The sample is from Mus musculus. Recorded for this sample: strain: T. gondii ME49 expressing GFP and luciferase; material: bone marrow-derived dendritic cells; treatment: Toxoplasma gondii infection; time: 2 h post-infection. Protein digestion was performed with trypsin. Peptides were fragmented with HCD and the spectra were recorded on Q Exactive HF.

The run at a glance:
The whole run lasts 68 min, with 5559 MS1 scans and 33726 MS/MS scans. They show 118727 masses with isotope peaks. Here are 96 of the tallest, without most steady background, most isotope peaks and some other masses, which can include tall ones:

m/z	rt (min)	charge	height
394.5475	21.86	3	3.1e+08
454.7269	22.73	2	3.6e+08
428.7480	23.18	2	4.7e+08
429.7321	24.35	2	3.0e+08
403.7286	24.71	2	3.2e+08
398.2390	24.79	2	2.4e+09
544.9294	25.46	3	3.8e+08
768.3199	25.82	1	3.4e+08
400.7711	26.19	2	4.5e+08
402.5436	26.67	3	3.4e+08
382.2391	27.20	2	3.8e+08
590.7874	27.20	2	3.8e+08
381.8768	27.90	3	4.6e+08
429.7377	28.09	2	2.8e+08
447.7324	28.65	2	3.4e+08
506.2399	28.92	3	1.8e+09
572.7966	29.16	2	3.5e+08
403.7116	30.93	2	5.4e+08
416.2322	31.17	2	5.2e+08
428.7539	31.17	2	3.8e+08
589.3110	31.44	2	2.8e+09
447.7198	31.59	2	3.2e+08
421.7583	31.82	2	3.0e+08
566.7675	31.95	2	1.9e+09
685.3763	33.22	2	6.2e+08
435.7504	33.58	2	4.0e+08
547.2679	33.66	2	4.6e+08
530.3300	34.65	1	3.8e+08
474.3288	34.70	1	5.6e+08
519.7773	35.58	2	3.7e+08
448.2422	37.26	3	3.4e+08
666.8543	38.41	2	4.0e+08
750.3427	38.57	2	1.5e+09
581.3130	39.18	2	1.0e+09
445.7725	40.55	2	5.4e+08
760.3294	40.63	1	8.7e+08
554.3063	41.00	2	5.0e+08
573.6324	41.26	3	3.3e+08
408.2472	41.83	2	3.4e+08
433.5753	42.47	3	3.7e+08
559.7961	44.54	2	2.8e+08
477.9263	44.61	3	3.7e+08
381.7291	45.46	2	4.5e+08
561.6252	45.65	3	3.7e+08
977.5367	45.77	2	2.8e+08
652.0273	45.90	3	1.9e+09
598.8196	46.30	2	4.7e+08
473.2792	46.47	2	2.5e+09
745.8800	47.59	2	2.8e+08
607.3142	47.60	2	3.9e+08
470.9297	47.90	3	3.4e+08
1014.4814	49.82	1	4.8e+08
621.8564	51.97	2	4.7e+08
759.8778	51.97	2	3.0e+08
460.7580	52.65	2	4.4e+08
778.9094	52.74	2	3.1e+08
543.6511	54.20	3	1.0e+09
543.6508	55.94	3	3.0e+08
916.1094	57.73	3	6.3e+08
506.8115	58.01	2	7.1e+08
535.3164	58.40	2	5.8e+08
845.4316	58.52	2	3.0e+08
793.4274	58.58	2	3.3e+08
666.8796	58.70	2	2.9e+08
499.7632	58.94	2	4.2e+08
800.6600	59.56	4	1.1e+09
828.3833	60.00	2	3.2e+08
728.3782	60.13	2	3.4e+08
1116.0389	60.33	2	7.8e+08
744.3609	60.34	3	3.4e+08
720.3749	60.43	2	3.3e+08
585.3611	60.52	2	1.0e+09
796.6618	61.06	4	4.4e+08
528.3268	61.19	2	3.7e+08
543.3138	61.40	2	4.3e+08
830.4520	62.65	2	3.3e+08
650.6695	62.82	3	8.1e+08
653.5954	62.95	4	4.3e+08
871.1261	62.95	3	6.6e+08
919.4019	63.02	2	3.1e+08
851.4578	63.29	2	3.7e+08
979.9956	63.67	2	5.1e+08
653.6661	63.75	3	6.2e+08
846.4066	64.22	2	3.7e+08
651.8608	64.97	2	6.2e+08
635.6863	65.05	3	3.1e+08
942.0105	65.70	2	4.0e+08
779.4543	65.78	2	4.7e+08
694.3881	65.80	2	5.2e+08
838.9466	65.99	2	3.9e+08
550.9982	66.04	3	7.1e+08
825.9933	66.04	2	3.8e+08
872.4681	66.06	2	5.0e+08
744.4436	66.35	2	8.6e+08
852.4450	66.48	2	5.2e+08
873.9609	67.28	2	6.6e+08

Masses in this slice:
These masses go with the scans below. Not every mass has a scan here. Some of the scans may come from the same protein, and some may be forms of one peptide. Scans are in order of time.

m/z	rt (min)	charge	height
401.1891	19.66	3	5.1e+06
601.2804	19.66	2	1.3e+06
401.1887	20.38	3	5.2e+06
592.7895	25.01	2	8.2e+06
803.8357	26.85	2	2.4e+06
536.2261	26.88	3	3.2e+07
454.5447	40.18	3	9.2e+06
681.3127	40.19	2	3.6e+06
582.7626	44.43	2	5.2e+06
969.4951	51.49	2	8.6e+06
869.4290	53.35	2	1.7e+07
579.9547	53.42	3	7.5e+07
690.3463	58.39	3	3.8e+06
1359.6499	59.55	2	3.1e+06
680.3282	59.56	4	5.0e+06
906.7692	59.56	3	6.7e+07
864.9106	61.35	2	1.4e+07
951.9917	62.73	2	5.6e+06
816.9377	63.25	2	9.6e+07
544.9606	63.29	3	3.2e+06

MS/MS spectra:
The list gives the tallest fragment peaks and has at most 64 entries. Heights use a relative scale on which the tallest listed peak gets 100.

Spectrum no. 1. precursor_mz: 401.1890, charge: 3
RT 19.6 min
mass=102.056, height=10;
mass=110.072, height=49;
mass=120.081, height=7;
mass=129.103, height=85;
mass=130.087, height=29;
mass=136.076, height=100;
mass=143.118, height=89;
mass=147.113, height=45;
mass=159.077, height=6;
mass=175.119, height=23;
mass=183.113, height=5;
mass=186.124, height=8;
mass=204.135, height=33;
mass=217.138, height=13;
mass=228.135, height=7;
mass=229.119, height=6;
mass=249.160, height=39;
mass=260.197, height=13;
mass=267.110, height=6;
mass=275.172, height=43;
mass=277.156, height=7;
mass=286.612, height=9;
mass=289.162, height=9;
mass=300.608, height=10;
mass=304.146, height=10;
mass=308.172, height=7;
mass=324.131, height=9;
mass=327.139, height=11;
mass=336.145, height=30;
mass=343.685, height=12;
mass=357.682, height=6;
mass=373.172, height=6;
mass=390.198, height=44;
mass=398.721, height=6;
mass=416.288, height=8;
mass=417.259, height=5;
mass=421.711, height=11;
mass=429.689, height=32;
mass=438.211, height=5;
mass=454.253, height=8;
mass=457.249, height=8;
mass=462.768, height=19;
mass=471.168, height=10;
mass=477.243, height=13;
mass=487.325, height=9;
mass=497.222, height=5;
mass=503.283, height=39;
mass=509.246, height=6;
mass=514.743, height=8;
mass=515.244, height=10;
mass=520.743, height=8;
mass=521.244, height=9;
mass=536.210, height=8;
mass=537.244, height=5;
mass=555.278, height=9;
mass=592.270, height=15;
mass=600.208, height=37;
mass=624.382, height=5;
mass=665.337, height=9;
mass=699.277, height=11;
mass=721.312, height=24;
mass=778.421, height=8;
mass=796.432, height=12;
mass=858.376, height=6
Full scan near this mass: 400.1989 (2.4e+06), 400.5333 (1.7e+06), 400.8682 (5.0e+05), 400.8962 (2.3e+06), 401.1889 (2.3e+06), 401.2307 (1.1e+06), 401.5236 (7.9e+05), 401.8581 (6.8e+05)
Top hit: AN[Deamidated]HM[Oxidation]EVLDAGK
Reliability: fairly confident
From: Purine nucleoside phosphorylase (Pnp, P23492)
Ion assignments: 102.06 immonium E | 110.07 immonium H | 129.10 y1-18 | 130.09 y1-17 | 147.11 y1 | 159.08 a2 | 186.12 y2-18 | 204.14 y2 | 275.17 y3 | 300.61 b5^2+ | 324.13 b3 | 373.17 y4-17 | 390.20 y4 | 471.17 b4 | 503.28 y5 | 536.21 b5-64 | 600.21 b5 | 699.28 b6

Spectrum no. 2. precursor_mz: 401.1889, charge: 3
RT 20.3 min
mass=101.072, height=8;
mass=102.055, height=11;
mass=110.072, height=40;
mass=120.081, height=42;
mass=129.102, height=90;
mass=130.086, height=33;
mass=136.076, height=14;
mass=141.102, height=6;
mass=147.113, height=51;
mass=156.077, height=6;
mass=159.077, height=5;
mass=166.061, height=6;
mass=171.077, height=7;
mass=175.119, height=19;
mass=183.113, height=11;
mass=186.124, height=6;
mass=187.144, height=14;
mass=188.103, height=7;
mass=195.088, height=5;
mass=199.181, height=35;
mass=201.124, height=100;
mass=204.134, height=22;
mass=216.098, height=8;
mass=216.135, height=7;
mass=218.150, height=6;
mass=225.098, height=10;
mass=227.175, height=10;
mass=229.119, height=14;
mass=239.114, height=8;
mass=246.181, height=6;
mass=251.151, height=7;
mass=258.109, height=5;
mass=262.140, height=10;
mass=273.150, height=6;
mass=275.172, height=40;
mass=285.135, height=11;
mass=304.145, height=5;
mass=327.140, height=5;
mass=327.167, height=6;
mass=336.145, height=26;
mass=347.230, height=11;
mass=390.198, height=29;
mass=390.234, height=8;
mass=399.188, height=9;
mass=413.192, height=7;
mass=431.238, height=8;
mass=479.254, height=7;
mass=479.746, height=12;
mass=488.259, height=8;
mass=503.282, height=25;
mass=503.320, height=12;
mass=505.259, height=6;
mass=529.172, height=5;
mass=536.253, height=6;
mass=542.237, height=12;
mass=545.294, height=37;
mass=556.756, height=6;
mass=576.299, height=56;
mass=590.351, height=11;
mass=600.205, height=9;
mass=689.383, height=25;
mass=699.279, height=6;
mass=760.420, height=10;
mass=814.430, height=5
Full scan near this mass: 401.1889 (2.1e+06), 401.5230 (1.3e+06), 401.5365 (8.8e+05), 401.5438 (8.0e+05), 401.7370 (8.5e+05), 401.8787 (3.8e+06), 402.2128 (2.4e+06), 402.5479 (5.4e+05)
Same precursor as scan 1. Shared peaks include scan 1's b5, b6, y1, y2, y3, y4 and y5.
Top hit: AN[Deamidated]HM[Oxidation]EVLDAGK
Reliability: fairly confident
From: Purine nucleoside phosphorylase (Pnp, P23492)
Ion assignments: 102.06 immonium E | 110.07 immonium H | 129.10 y1-18 | 130.09 y1-17 | 147.11 y1 | 159.08 a2 | 186.12 y2-18 | 204.13 y2 | 275.17 y3 | 390.20 y4 | 503.28 y5 | 529.17 internal N[Deamidated]HM[Oxidation]E | 556.76 y10-18^2+ | 600.21 b5 | 699.28 b6 | 814.43 y8-64

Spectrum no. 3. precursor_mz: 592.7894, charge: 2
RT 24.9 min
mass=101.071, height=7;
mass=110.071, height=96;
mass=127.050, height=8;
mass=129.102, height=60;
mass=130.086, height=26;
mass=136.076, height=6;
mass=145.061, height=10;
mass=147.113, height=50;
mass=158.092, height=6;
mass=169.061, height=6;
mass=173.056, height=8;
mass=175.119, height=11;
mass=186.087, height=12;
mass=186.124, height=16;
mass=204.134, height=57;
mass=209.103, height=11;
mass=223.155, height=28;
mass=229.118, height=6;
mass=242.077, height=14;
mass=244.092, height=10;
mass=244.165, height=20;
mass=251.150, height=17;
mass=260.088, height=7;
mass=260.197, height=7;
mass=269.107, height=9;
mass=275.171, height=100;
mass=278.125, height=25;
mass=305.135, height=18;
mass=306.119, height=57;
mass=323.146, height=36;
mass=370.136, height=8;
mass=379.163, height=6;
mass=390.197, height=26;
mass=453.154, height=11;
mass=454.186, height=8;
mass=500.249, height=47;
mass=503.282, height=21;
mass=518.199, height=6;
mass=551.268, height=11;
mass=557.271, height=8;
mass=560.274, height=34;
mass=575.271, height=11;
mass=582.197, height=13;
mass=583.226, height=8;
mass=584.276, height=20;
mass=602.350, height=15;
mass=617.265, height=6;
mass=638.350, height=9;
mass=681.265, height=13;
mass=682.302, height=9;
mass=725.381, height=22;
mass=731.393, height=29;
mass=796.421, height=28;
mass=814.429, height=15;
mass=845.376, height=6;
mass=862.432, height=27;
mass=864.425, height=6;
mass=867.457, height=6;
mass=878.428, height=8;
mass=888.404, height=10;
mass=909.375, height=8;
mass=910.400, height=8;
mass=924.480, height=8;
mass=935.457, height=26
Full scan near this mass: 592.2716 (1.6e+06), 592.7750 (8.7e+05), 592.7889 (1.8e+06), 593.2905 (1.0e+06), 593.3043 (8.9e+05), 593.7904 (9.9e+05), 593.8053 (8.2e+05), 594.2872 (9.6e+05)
Against scan 2, the neutral mass is about 16.98 Da lighter. The peaks in common include scan 2's y1, y2, y3, y4 and y5. Moved by the same mass: scan 2's b5 to 583.23, b6 to 682.30.
Top hit: ANHMEVLDAGK
Reliability: confident
From: Purine nucleoside phosphorylase (Pnp, P23492)
Ion assignments: 110.07 immonium H | 129.10 y1-18 | 130.09 y1-17 | 147.11 y1 | 158.09 a2 | 169.06 b2-17 | 186.09 b2 | 186.12 y2-18 | 204.13 y2 | 229.12 internal EV | 244.09 internal DAG | 269.11 internal HM | 275.17 y3 | 305.14 b3-18 | 306.12 b3-17 | 323.15 b3 | 390.20 y4 | 454.19 b4 | 500.25 y9^2+ | 503.28 y5 | 557.27 y10^2+ | 583.23 b5 | 584.28 precursor-17^2+ | 602.35 y6 | 682.30 b6 | 731.39 y7 | 862.43 y8 | 910.40 b8

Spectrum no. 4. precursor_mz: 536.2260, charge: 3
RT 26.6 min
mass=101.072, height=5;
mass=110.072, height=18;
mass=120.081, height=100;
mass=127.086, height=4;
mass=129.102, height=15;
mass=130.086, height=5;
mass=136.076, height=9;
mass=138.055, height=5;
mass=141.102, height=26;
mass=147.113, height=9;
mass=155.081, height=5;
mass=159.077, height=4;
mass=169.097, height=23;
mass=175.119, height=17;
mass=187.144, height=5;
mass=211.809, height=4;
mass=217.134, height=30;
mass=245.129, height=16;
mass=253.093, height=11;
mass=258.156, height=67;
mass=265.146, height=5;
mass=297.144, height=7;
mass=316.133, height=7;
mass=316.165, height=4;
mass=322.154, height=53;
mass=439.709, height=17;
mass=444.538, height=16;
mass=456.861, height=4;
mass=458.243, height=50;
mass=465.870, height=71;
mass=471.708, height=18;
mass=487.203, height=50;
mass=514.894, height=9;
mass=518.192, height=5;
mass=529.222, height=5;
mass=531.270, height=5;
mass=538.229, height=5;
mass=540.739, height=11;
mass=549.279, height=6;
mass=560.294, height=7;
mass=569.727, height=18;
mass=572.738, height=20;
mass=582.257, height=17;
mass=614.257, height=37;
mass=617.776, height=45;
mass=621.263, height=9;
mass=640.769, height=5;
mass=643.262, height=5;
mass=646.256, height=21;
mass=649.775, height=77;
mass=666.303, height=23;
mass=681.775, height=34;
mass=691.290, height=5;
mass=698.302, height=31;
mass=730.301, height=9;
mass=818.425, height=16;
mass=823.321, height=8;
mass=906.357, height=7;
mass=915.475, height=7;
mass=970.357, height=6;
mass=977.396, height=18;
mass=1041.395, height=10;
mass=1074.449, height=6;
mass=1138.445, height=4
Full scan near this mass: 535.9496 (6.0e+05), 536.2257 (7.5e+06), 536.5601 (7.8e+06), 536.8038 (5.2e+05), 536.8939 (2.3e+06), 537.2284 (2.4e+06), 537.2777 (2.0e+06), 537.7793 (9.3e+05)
Top hit: FPAM[Oxidation]SDAYDRDM[Oxidation]R
Reliability: confident
From: Purine nucleoside phosphorylase (Pnp, P23492)
Ion assignments: 120.08 immonium F | 136.08 immonium Y | 175.12 y1 | 217.13 a2 | 245.13 b2 | 258.16 y2-64 | 265.15 y4-64^2+ | 297.14 y4^2+ | 316.13 internal PAM[Oxidation] | 316.17 b3 | 322.15 y2 | 439.71 y7-64^2+ | 471.71 y7^2+ | 487.20 y12^3+ | 514.89 precursor-64^3+ | 518.19 internal PAM[Oxidation]SD | 529.22 y8^2+ | 540.74 y9-64^2+ | 572.74 y9^2+ | 614.26 y10-64^2+ | 643.26 b11^2+ | 646.26 y10^2+ | 649.78 y11-64^2+ | 681.78 y11^2+ | 698.30 y12-64^2+ | 730.30 y12^2+

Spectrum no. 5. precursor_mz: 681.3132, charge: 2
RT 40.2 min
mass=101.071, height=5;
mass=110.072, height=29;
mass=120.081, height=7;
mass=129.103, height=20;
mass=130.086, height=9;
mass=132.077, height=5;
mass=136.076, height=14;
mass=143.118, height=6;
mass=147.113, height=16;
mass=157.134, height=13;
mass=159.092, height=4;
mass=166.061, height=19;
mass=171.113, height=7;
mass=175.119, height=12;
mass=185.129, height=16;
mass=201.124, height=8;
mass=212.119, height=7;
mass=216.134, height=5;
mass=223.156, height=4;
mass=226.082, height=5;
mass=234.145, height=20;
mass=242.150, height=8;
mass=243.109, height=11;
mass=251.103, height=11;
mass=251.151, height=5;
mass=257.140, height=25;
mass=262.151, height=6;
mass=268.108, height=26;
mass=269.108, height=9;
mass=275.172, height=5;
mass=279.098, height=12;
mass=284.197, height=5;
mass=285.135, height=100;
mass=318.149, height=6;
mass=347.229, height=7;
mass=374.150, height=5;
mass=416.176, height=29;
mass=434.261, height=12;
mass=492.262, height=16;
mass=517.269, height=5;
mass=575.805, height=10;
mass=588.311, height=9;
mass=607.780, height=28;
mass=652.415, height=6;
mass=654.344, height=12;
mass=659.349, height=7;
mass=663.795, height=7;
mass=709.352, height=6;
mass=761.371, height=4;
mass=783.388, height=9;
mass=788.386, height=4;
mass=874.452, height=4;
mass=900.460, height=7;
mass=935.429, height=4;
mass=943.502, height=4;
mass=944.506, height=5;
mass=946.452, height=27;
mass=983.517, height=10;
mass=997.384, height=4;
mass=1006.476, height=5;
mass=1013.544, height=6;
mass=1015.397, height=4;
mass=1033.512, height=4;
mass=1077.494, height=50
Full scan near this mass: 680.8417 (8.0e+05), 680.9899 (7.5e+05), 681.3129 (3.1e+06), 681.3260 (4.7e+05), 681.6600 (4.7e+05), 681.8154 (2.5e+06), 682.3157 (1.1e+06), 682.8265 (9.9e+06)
Top hit: FHMYEGYSLSK
Reliability: confident
From: Purine nucleoside phosphorylase (Pnp, P23492)
Ion assignments: 110.07 immonium H | 120.08 immonium F | 129.10 y1-18 | 130.09 y1-17 | 136.08 immonium Y | 147.11 y1 | 201.12 internal SL | 216.13 y2-18 | 234.15 y2 | 251.10 internal YS | 257.14 a2 | 269.11 internal HM | 285.14 b2 | 347.23 y3 | 374.15 b6-18^2+ | 416.18 b3 | 434.26 y4 | 607.78 y10^2+ | 654.34 y6 | 783.39 y7 | 946.45 y8 | 997.38 b8-18 | 1015.40 b8 | 1077.49 y9

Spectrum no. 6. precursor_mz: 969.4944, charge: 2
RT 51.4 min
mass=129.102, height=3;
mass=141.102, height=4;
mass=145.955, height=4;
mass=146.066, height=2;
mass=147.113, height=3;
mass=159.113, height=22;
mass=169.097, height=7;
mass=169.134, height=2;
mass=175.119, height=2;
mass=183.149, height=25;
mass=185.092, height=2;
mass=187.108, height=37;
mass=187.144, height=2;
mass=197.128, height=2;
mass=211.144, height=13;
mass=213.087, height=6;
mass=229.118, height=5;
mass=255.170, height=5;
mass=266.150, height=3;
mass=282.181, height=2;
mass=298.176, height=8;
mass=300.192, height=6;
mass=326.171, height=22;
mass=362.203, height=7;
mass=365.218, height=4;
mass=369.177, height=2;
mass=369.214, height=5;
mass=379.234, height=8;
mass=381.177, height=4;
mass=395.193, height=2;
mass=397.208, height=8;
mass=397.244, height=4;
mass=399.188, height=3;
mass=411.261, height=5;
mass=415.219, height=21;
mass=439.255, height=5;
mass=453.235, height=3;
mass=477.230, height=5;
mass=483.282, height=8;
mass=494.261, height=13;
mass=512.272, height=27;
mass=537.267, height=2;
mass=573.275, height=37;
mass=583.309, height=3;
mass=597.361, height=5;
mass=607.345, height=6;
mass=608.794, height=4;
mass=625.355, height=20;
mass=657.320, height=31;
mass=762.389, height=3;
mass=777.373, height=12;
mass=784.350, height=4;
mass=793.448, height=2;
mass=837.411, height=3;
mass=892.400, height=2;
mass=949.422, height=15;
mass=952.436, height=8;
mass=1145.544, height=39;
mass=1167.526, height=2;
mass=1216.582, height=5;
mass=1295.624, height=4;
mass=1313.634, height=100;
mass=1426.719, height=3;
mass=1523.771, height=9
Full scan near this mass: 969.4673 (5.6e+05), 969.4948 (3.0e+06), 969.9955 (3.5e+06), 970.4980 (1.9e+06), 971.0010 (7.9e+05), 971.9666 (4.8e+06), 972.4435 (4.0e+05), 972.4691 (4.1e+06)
Top hit: SVIDPIPAPVGDSNVDSGAK
Reliability: confident
From: Serine/threonine-protein kinase PAK 2 (Pak2, Q8CIN4)
Ion assignments: 129.10 y1-18 | 147.11 y1 | 159.11 a2 | 169.10 b2-18 | 169.13 internal PV-28 | 183.15 internal PI-28 | 185.09 internal DP-28 | 187.11 b2 | 197.13 internal PV | 211.14 internal PI | 213.09 internal DP | 229.12 internal ID | 266.15 internal PAP | 282.18 b3-18 | 300.19 b3 | 326.17 internal IDP | 362.20 y4 | 365.22 internal PAPV | 369.18 internal PVGD | 379.23 internal PIPA | 397.21 b4-18 | 415.22 b4 | 439.26 internal IDPI | 477.23 y5 | 494.26 b5-18 | 512.27 b5 | 537.27 internal PAPVGD | 573.28 y12^2+ | 597.36 a6 | 607.35 b6-18 | 608.79 y13^2+ | 625.36 b6 | 657.32 y14^2+ | 762.39 y16^2+ | 777.37 y8 | 793.45 b8 | 892.40 y9 | 949.42 y10 | 1145.54 y12 | 1216.58 y13 | 1295.62 y14-18 | 1313.63 y14 | 1426.72 y15 | 1523.77 y16

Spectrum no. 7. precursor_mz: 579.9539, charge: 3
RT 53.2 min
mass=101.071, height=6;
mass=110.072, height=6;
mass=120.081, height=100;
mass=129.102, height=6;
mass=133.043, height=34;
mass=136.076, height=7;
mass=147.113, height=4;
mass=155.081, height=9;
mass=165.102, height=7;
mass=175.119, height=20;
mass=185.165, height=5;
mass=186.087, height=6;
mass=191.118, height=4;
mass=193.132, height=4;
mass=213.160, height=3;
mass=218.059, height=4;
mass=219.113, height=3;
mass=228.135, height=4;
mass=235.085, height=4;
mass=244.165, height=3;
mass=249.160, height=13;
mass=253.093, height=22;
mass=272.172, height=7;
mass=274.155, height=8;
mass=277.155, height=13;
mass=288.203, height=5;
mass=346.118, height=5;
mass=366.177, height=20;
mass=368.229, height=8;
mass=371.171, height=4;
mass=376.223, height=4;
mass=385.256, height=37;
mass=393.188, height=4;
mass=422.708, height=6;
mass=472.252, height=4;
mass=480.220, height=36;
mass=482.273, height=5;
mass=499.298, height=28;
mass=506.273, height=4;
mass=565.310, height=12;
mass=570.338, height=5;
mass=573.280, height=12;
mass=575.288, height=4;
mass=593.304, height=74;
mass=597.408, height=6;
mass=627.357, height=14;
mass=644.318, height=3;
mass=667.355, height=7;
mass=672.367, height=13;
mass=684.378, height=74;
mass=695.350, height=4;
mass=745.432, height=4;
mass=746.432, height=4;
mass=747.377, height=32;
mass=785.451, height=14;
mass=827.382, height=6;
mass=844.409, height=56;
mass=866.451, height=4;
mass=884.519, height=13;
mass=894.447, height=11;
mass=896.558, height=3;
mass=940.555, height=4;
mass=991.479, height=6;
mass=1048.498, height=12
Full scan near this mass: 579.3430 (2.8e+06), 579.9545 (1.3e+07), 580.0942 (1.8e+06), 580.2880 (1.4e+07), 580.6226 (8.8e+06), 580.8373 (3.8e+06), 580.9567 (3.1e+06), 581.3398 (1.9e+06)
Top hit: DHINLPGFC[Carbamidomethyl]GQNPLR
Reliability: confident
From: Purine nucleoside phosphorylase (Pnp, P23492)
Ion assignments: 101.07 immonium Q | 110.07 immonium H | 120.08 immonium F | 133.04 immonium C(cam) | 155.08 internal PG | 175.12 y1 | 186.09 internal GQ | 193.13 y3^2+ | 218.06 internal C[Carbamidomethyl]G | 228.14 internal IN | 235.09 b2-18 | 253.09 b2 | 288.20 y2 | 346.12 internal C[Carbamidomethyl]GQ | 366.18 b3 | 368.23 y3-17 | 385.26 y3 | 422.71 y7^2+ | 480.22 b4 | 482.27 y4-17 | 499.30 y4 | 565.31 a5 | 573.28 y10^2+ | 575.29 b5-18 | 593.30 b5 | 627.36 y5 | 667.36 y6-17 | 684.38 y6 | 747.38 b7 | 827.38 y7-17 | 844.41 y7 | 866.45 a8 | 894.45 b8 | 991.48 y8 | 1048.50 y9
Likely co-fragmented peptide: IYVISLAEPR [z=2] - 272.17 y2 | 277.16 b2 | 376.22 b3 | 472.25 y4 | 672.37 y6 | 785.45 y7 | 884.52 y8

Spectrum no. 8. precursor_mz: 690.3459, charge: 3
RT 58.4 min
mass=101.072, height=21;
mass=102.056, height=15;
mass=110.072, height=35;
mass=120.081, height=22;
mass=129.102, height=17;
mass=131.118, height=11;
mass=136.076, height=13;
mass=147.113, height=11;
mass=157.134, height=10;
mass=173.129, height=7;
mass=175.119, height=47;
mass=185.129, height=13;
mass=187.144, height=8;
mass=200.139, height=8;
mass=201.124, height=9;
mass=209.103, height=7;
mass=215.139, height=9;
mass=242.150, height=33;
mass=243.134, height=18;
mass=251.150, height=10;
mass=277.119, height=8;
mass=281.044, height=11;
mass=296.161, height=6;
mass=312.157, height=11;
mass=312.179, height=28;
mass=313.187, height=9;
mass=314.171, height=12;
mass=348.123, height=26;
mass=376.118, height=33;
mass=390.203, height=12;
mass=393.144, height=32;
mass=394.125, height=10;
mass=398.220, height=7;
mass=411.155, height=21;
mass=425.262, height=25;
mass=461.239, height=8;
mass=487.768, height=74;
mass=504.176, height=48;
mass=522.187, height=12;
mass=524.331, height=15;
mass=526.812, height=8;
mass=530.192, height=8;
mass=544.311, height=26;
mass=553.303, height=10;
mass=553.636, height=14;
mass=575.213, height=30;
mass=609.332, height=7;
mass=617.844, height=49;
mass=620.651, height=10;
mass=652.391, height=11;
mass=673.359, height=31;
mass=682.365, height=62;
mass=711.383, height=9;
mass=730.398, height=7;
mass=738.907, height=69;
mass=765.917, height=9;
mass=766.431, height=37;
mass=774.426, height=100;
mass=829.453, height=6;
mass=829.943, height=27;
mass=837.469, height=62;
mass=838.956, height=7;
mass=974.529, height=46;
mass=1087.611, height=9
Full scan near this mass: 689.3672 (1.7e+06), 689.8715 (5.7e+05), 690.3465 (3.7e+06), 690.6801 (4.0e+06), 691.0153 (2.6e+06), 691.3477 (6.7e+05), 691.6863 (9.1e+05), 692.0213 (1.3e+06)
Top hit: EC[Trioxidation]LQALEFLHANQVIHR
Reliability: fairly confident
From: Serine/threonine-protein kinase PAK 2 (Pak2, Q8CIN4)
Ion assignments: 101.07 immonium Q | 102.06 a1 | 110.07 immonium H | 120.08 immonium F | 157.13 internal AL-28 | 175.12 y1 | 185.13 internal AL | 209.10 internal HA | 215.14 internal LE-28 | 242.15 internal LQ | 243.13 internal LE | 251.15 internal LH | 277.12 internal EF | 281.04 b2 | 296.16 internal ALE-18 | 312.18 y2 | 313.19 internal LQA | 314.17 internal ALE | 376.12 b3-18 | 390.20 internal LEF | 393.14 internal C[Trioxidation]LQ | 394.13 b3 | 398.22 internal FLH | 425.26 y3 | 461.24 internal ALEF | 487.77 y8^2+ | 504.18 b4-18 | 522.19 b4 | 524.33 y4 | 544.31 y9^2+ | 575.21 b5-18 | 609.33 y10-17^2+ | 617.84 y10^2+ | 652.39 y5 | 673.36 y11-18^2+ | 682.37 y11^2+ | 730.40 y12-17^2+ | 738.91 y12^2+ | 765.92 y13-17^2+ | 766.43 y6 | 774.43 y13^2+ | 829.45 y14-18^2+ | 829.94 y14-17^2+ | 837.47 y7 | 974.53 y8 | 1087.61 y9

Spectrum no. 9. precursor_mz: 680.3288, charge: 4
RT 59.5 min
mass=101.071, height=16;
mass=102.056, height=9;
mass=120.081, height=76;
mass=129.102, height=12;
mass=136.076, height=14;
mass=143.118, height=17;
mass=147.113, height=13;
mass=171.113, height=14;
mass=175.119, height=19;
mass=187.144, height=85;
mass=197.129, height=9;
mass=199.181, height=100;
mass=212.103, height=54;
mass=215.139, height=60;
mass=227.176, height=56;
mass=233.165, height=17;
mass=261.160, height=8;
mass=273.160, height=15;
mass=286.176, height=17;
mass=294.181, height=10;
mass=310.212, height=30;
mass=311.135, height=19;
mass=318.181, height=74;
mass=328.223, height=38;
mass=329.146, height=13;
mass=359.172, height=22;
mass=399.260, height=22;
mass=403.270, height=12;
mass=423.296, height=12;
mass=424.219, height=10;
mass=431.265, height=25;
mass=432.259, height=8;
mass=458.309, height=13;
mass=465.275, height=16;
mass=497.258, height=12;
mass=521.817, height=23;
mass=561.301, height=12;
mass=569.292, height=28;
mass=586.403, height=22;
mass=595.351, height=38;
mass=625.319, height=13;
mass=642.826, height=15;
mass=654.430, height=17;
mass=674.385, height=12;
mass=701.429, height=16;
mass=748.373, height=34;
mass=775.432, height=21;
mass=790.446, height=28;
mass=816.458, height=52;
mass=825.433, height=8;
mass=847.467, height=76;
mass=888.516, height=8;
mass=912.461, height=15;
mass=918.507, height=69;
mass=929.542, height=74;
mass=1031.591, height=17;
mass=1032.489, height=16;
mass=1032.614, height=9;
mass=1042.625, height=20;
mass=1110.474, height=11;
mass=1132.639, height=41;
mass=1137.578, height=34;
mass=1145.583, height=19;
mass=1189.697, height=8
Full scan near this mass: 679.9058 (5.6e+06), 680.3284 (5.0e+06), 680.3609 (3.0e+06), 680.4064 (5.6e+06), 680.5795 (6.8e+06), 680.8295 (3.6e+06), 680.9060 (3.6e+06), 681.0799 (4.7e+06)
Top hit: EAQIFDYNEIPNFPQSTVQGHAGR
Reliability: fairly confident
From: Purine nucleoside phosphorylase (Pnp, P23492)
Ion assignments: 101.07 immonium Q | 102.06 a1 | 120.08 immonium F | 136.08 immonium Y | 175.12 y1 | 311.14 b3-18 | 329.15 b3 | 424.22 b4-18 | 497.26 y5 | 569.29 y11^2+ | 625.32 y6 | 642.83 y12^2+ | 748.37 y14^2+ | 825.43 y8 | 912.46 y9 | 1110.47 b9 | 1137.58 y11
Likely co-fragmented peptide: GLFIIDDKGILR [z=2] - 171.11 b2 | 318.18 b3 | 431.27 b4 | 458.31 y4 | 586.40 y5 | 701.43 y6 | 816.46 y7 | 929.54 y8 | 1042.63 y9 | 1189.70 y10

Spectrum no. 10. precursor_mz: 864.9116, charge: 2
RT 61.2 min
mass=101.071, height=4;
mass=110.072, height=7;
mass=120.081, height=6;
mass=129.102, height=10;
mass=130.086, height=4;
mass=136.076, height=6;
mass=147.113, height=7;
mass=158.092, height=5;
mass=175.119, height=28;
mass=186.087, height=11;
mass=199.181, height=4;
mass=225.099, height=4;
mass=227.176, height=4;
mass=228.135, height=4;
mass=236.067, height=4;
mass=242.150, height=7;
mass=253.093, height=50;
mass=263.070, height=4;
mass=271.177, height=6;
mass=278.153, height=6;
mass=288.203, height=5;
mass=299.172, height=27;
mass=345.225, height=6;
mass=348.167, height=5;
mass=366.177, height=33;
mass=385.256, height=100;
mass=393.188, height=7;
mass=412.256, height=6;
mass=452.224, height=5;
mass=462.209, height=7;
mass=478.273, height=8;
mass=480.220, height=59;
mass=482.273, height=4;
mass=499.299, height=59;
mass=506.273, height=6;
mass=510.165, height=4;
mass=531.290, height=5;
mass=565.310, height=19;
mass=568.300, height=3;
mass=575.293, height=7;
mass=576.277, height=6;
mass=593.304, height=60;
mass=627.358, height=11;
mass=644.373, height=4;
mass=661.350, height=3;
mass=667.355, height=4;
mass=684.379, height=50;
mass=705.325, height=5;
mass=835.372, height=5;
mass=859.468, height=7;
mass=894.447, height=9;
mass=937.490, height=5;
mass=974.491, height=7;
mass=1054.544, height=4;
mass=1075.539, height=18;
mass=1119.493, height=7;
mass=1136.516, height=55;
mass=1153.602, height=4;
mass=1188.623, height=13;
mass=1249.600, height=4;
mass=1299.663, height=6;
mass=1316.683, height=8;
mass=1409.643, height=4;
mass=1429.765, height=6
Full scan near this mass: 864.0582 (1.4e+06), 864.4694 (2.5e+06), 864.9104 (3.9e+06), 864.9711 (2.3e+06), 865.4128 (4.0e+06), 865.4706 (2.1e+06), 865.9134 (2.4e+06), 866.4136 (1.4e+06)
Relative to scan 7, the neutral mass is about 9.03 Da lighter. The peaks in common include scan 7's b5, b8, y1, y2, y3, y4, y5 and y6. Shifted by that mass: that scan's y7 to 835.37.
Top hit: DHINLPGFC[Trioxidation]GQNPLR
Reliability: fairly confident
From: Purine nucleoside phosphorylase (Pnp, P23492)
Ion assignments: 101.07 immonium Q | 110.07 immonium H | 120.08 immonium F | 158.09 y1-17 | 175.12 y1 | 186.09 internal GQ | 225.10 a2 | 228.14 internal IN | 253.09 b2 | 271.18 y2-17 | 288.20 y2 | 348.17 b3-18 | 366.18 b3 | 385.26 y3 | 452.22 a4 | 462.21 b4-18 | 480.22 b4 | 482.27 y4-17 | 499.30 y4 | 510.17 internal PGFC[Trioxidation]G | 565.31 a5 | 575.29 b5-18 | 576.28 b5-17 | 593.30 b5 | 627.36 y5 | 667.36 y6-17 | 684.38 y6 | 835.37 y7 | 894.45 b8 | 1119.49 y10-17 | 1136.52 y10 | 1249.60 y11

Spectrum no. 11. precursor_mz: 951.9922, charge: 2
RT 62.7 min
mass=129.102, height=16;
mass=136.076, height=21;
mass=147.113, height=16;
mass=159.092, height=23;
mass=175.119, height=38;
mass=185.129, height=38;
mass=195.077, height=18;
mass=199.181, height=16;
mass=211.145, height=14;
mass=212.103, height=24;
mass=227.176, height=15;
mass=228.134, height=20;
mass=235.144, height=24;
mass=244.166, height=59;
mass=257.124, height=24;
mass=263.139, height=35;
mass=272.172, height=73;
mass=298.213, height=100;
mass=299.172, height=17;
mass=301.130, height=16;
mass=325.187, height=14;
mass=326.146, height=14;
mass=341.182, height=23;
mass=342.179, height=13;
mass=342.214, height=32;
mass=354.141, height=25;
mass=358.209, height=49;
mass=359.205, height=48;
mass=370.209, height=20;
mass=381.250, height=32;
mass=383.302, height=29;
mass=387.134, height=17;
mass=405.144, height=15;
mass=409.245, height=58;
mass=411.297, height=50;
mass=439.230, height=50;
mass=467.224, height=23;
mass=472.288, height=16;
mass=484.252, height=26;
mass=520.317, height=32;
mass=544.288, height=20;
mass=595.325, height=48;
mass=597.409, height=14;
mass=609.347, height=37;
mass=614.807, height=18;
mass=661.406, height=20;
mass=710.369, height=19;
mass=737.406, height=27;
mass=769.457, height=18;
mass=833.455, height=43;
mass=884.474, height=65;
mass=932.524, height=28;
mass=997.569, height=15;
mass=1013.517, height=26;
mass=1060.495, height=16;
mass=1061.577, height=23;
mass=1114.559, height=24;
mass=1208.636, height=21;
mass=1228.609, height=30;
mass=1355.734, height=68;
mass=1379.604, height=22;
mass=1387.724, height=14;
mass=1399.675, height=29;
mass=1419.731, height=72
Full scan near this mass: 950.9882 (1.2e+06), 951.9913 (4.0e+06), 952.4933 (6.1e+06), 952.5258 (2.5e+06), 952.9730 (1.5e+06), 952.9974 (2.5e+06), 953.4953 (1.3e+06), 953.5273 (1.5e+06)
Top hit: AAGGLNPNFEVGDIM[Oxidation]LIR
Reliability: confident
From: Purine nucleoside phosphorylase (Pnp, P23492)
Ion assignments: 175.12 y1 | 257.12 b4 | 342.21 a5 | 370.21 b5 | 467.22 b6-17 | 484.25 b6 | 597.41 y5-64 | 661.41 y5 | 710.37 y12^2+ | 769.46 y7-64 | 833.46 y7 | 932.52 y8 | 997.57 y9-64 | 1208.64 y10 | 1355.73 y12-64 | 1419.73 y12

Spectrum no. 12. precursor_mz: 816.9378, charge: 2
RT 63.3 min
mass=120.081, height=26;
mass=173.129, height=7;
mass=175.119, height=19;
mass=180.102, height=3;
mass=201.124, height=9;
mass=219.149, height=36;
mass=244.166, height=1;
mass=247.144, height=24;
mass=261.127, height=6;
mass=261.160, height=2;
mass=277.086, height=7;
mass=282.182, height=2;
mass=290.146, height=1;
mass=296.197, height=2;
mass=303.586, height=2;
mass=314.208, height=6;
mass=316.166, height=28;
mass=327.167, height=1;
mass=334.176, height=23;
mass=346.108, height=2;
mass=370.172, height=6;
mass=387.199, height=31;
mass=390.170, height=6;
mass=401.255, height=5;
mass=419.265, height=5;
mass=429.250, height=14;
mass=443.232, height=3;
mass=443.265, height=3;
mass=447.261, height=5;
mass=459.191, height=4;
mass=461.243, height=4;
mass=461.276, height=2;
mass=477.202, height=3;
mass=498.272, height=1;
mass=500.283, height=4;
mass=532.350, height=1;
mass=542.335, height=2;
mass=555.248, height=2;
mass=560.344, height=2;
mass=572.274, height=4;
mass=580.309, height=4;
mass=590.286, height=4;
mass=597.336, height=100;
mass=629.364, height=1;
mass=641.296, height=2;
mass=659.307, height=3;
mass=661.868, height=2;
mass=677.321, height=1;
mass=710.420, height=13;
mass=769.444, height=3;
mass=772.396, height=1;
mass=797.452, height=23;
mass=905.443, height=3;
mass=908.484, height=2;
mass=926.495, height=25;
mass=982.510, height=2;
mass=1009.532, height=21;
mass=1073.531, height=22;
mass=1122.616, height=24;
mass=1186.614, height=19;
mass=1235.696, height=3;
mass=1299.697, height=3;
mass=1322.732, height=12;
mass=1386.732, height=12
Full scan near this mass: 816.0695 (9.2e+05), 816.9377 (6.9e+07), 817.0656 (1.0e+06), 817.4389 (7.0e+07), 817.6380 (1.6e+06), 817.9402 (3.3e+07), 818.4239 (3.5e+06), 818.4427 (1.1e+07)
Top hit: FVSILM[Oxidation]ESIPLPDR
Reliability: confident
From: Purine nucleoside phosphorylase (Pnp, P23492)
Ion assignments: 120.08 immonium F | 173.13 internal SI-28 | 175.12 y1 | 201.12 internal SI | 219.15 a2 | 247.14 b2 | 261.13 internal LM[Oxidation] | 277.09 internal M[Oxidation]E | 290.15 y2 | 296.20 internal SIL-18 | 314.21 internal SIL | 316.17 b3-18 | 334.18 b3 | 370.17 y3-17 | 387.20 y3 | 390.17 internal LM[Oxidation]E | 419.27 a4 | 429.25 b4-18 | 447.26 b4 | 461.24 internal SILM[Oxidation] | 477.20 internal LM[Oxidation]ES | 500.28 y4 | 532.35 a5 | 542.34 b5-18 | 560.34 b5 | 580.31 y5-17 | 597.34 y5 | 710.42 y6 | 797.45 y7 | 905.44 b8-18 | 908.48 y8-18 | 926.50 y8 | 1009.53 y9-64 | 1073.53 y9 | 1122.62 y10-64 | 1186.61 y10 | 1235.70 y11-64 | 1299.70 y11 | 1322.73 y12-64 | 1386.73 y12

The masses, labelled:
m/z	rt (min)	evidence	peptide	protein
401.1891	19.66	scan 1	AN[Deamidated]HM[Oxidation]EVLDAGK	Pnp
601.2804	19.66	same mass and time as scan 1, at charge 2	AN[Deamidated]HM[Oxidation]EVLDAGK	Pnp
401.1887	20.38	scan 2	AN[Deamidated]HM[Oxidation]EVLDAGK	Pnp
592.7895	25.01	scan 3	ANHMEVLDAGK	Pnp
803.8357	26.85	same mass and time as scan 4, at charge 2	FPAM[Oxidation]SDAYDRDM[Oxidation]R	Pnp
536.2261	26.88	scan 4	FPAM[Oxidation]SDAYDRDM[Oxidation]R	Pnp
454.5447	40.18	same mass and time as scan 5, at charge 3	FHMYEGYSLSK	Pnp
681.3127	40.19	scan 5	FHMYEGYSLSK	Pnp
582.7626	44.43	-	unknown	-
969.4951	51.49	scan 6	SVIDPIPAPVGDSNVDSGAK	Pak2
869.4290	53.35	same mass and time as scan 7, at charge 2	DHINLPGFC[Carbamidomethyl]GQNPLR	Pnp
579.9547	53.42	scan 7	DHINLPGFC[Carbamidomethyl]GQNPLR	Pnp
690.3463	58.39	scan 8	EC[Trioxidation]LQALEFLHANQVIHR	Pak2
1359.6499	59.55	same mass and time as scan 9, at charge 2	EAQIFDYNEIPNFPQSTVQGHAGR	Pnp
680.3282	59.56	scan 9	EAQIFDYNEIPNFPQSTVQGHAGR	Pnp
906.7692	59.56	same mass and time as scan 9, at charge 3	EAQIFDYNEIPNFPQSTVQGHAGR	Pnp
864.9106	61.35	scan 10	DHINLPGFC[Trioxidation]GQNPLR	Pnp
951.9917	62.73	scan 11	AAGGLNPNFEVGDIM[Oxidation]LIR	Pnp
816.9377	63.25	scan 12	FVSILM[Oxidation]ESIPLPDR	Pnp
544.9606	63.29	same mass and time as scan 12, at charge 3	FVSILM[Oxidation]ESIPLPDR	Pnp

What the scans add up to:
- Scans 1, 2, 3, 4, 5, 7, 9, 10, 11 and 12: 7 peptides of Purine nucleoside phosphorylase (Pnp, P23492). These scans cover residues 44-67, 85-95, 116-148, 159-171, 255-265 and 274-287 of its 289 residues.
- Scans 6 and 8: 2 peptides of Serine/threonine-protein kinase PAK 2 (Pak2, Q8CIN4). These scans cover residues 197-216 and 351-367 of its 524 residues.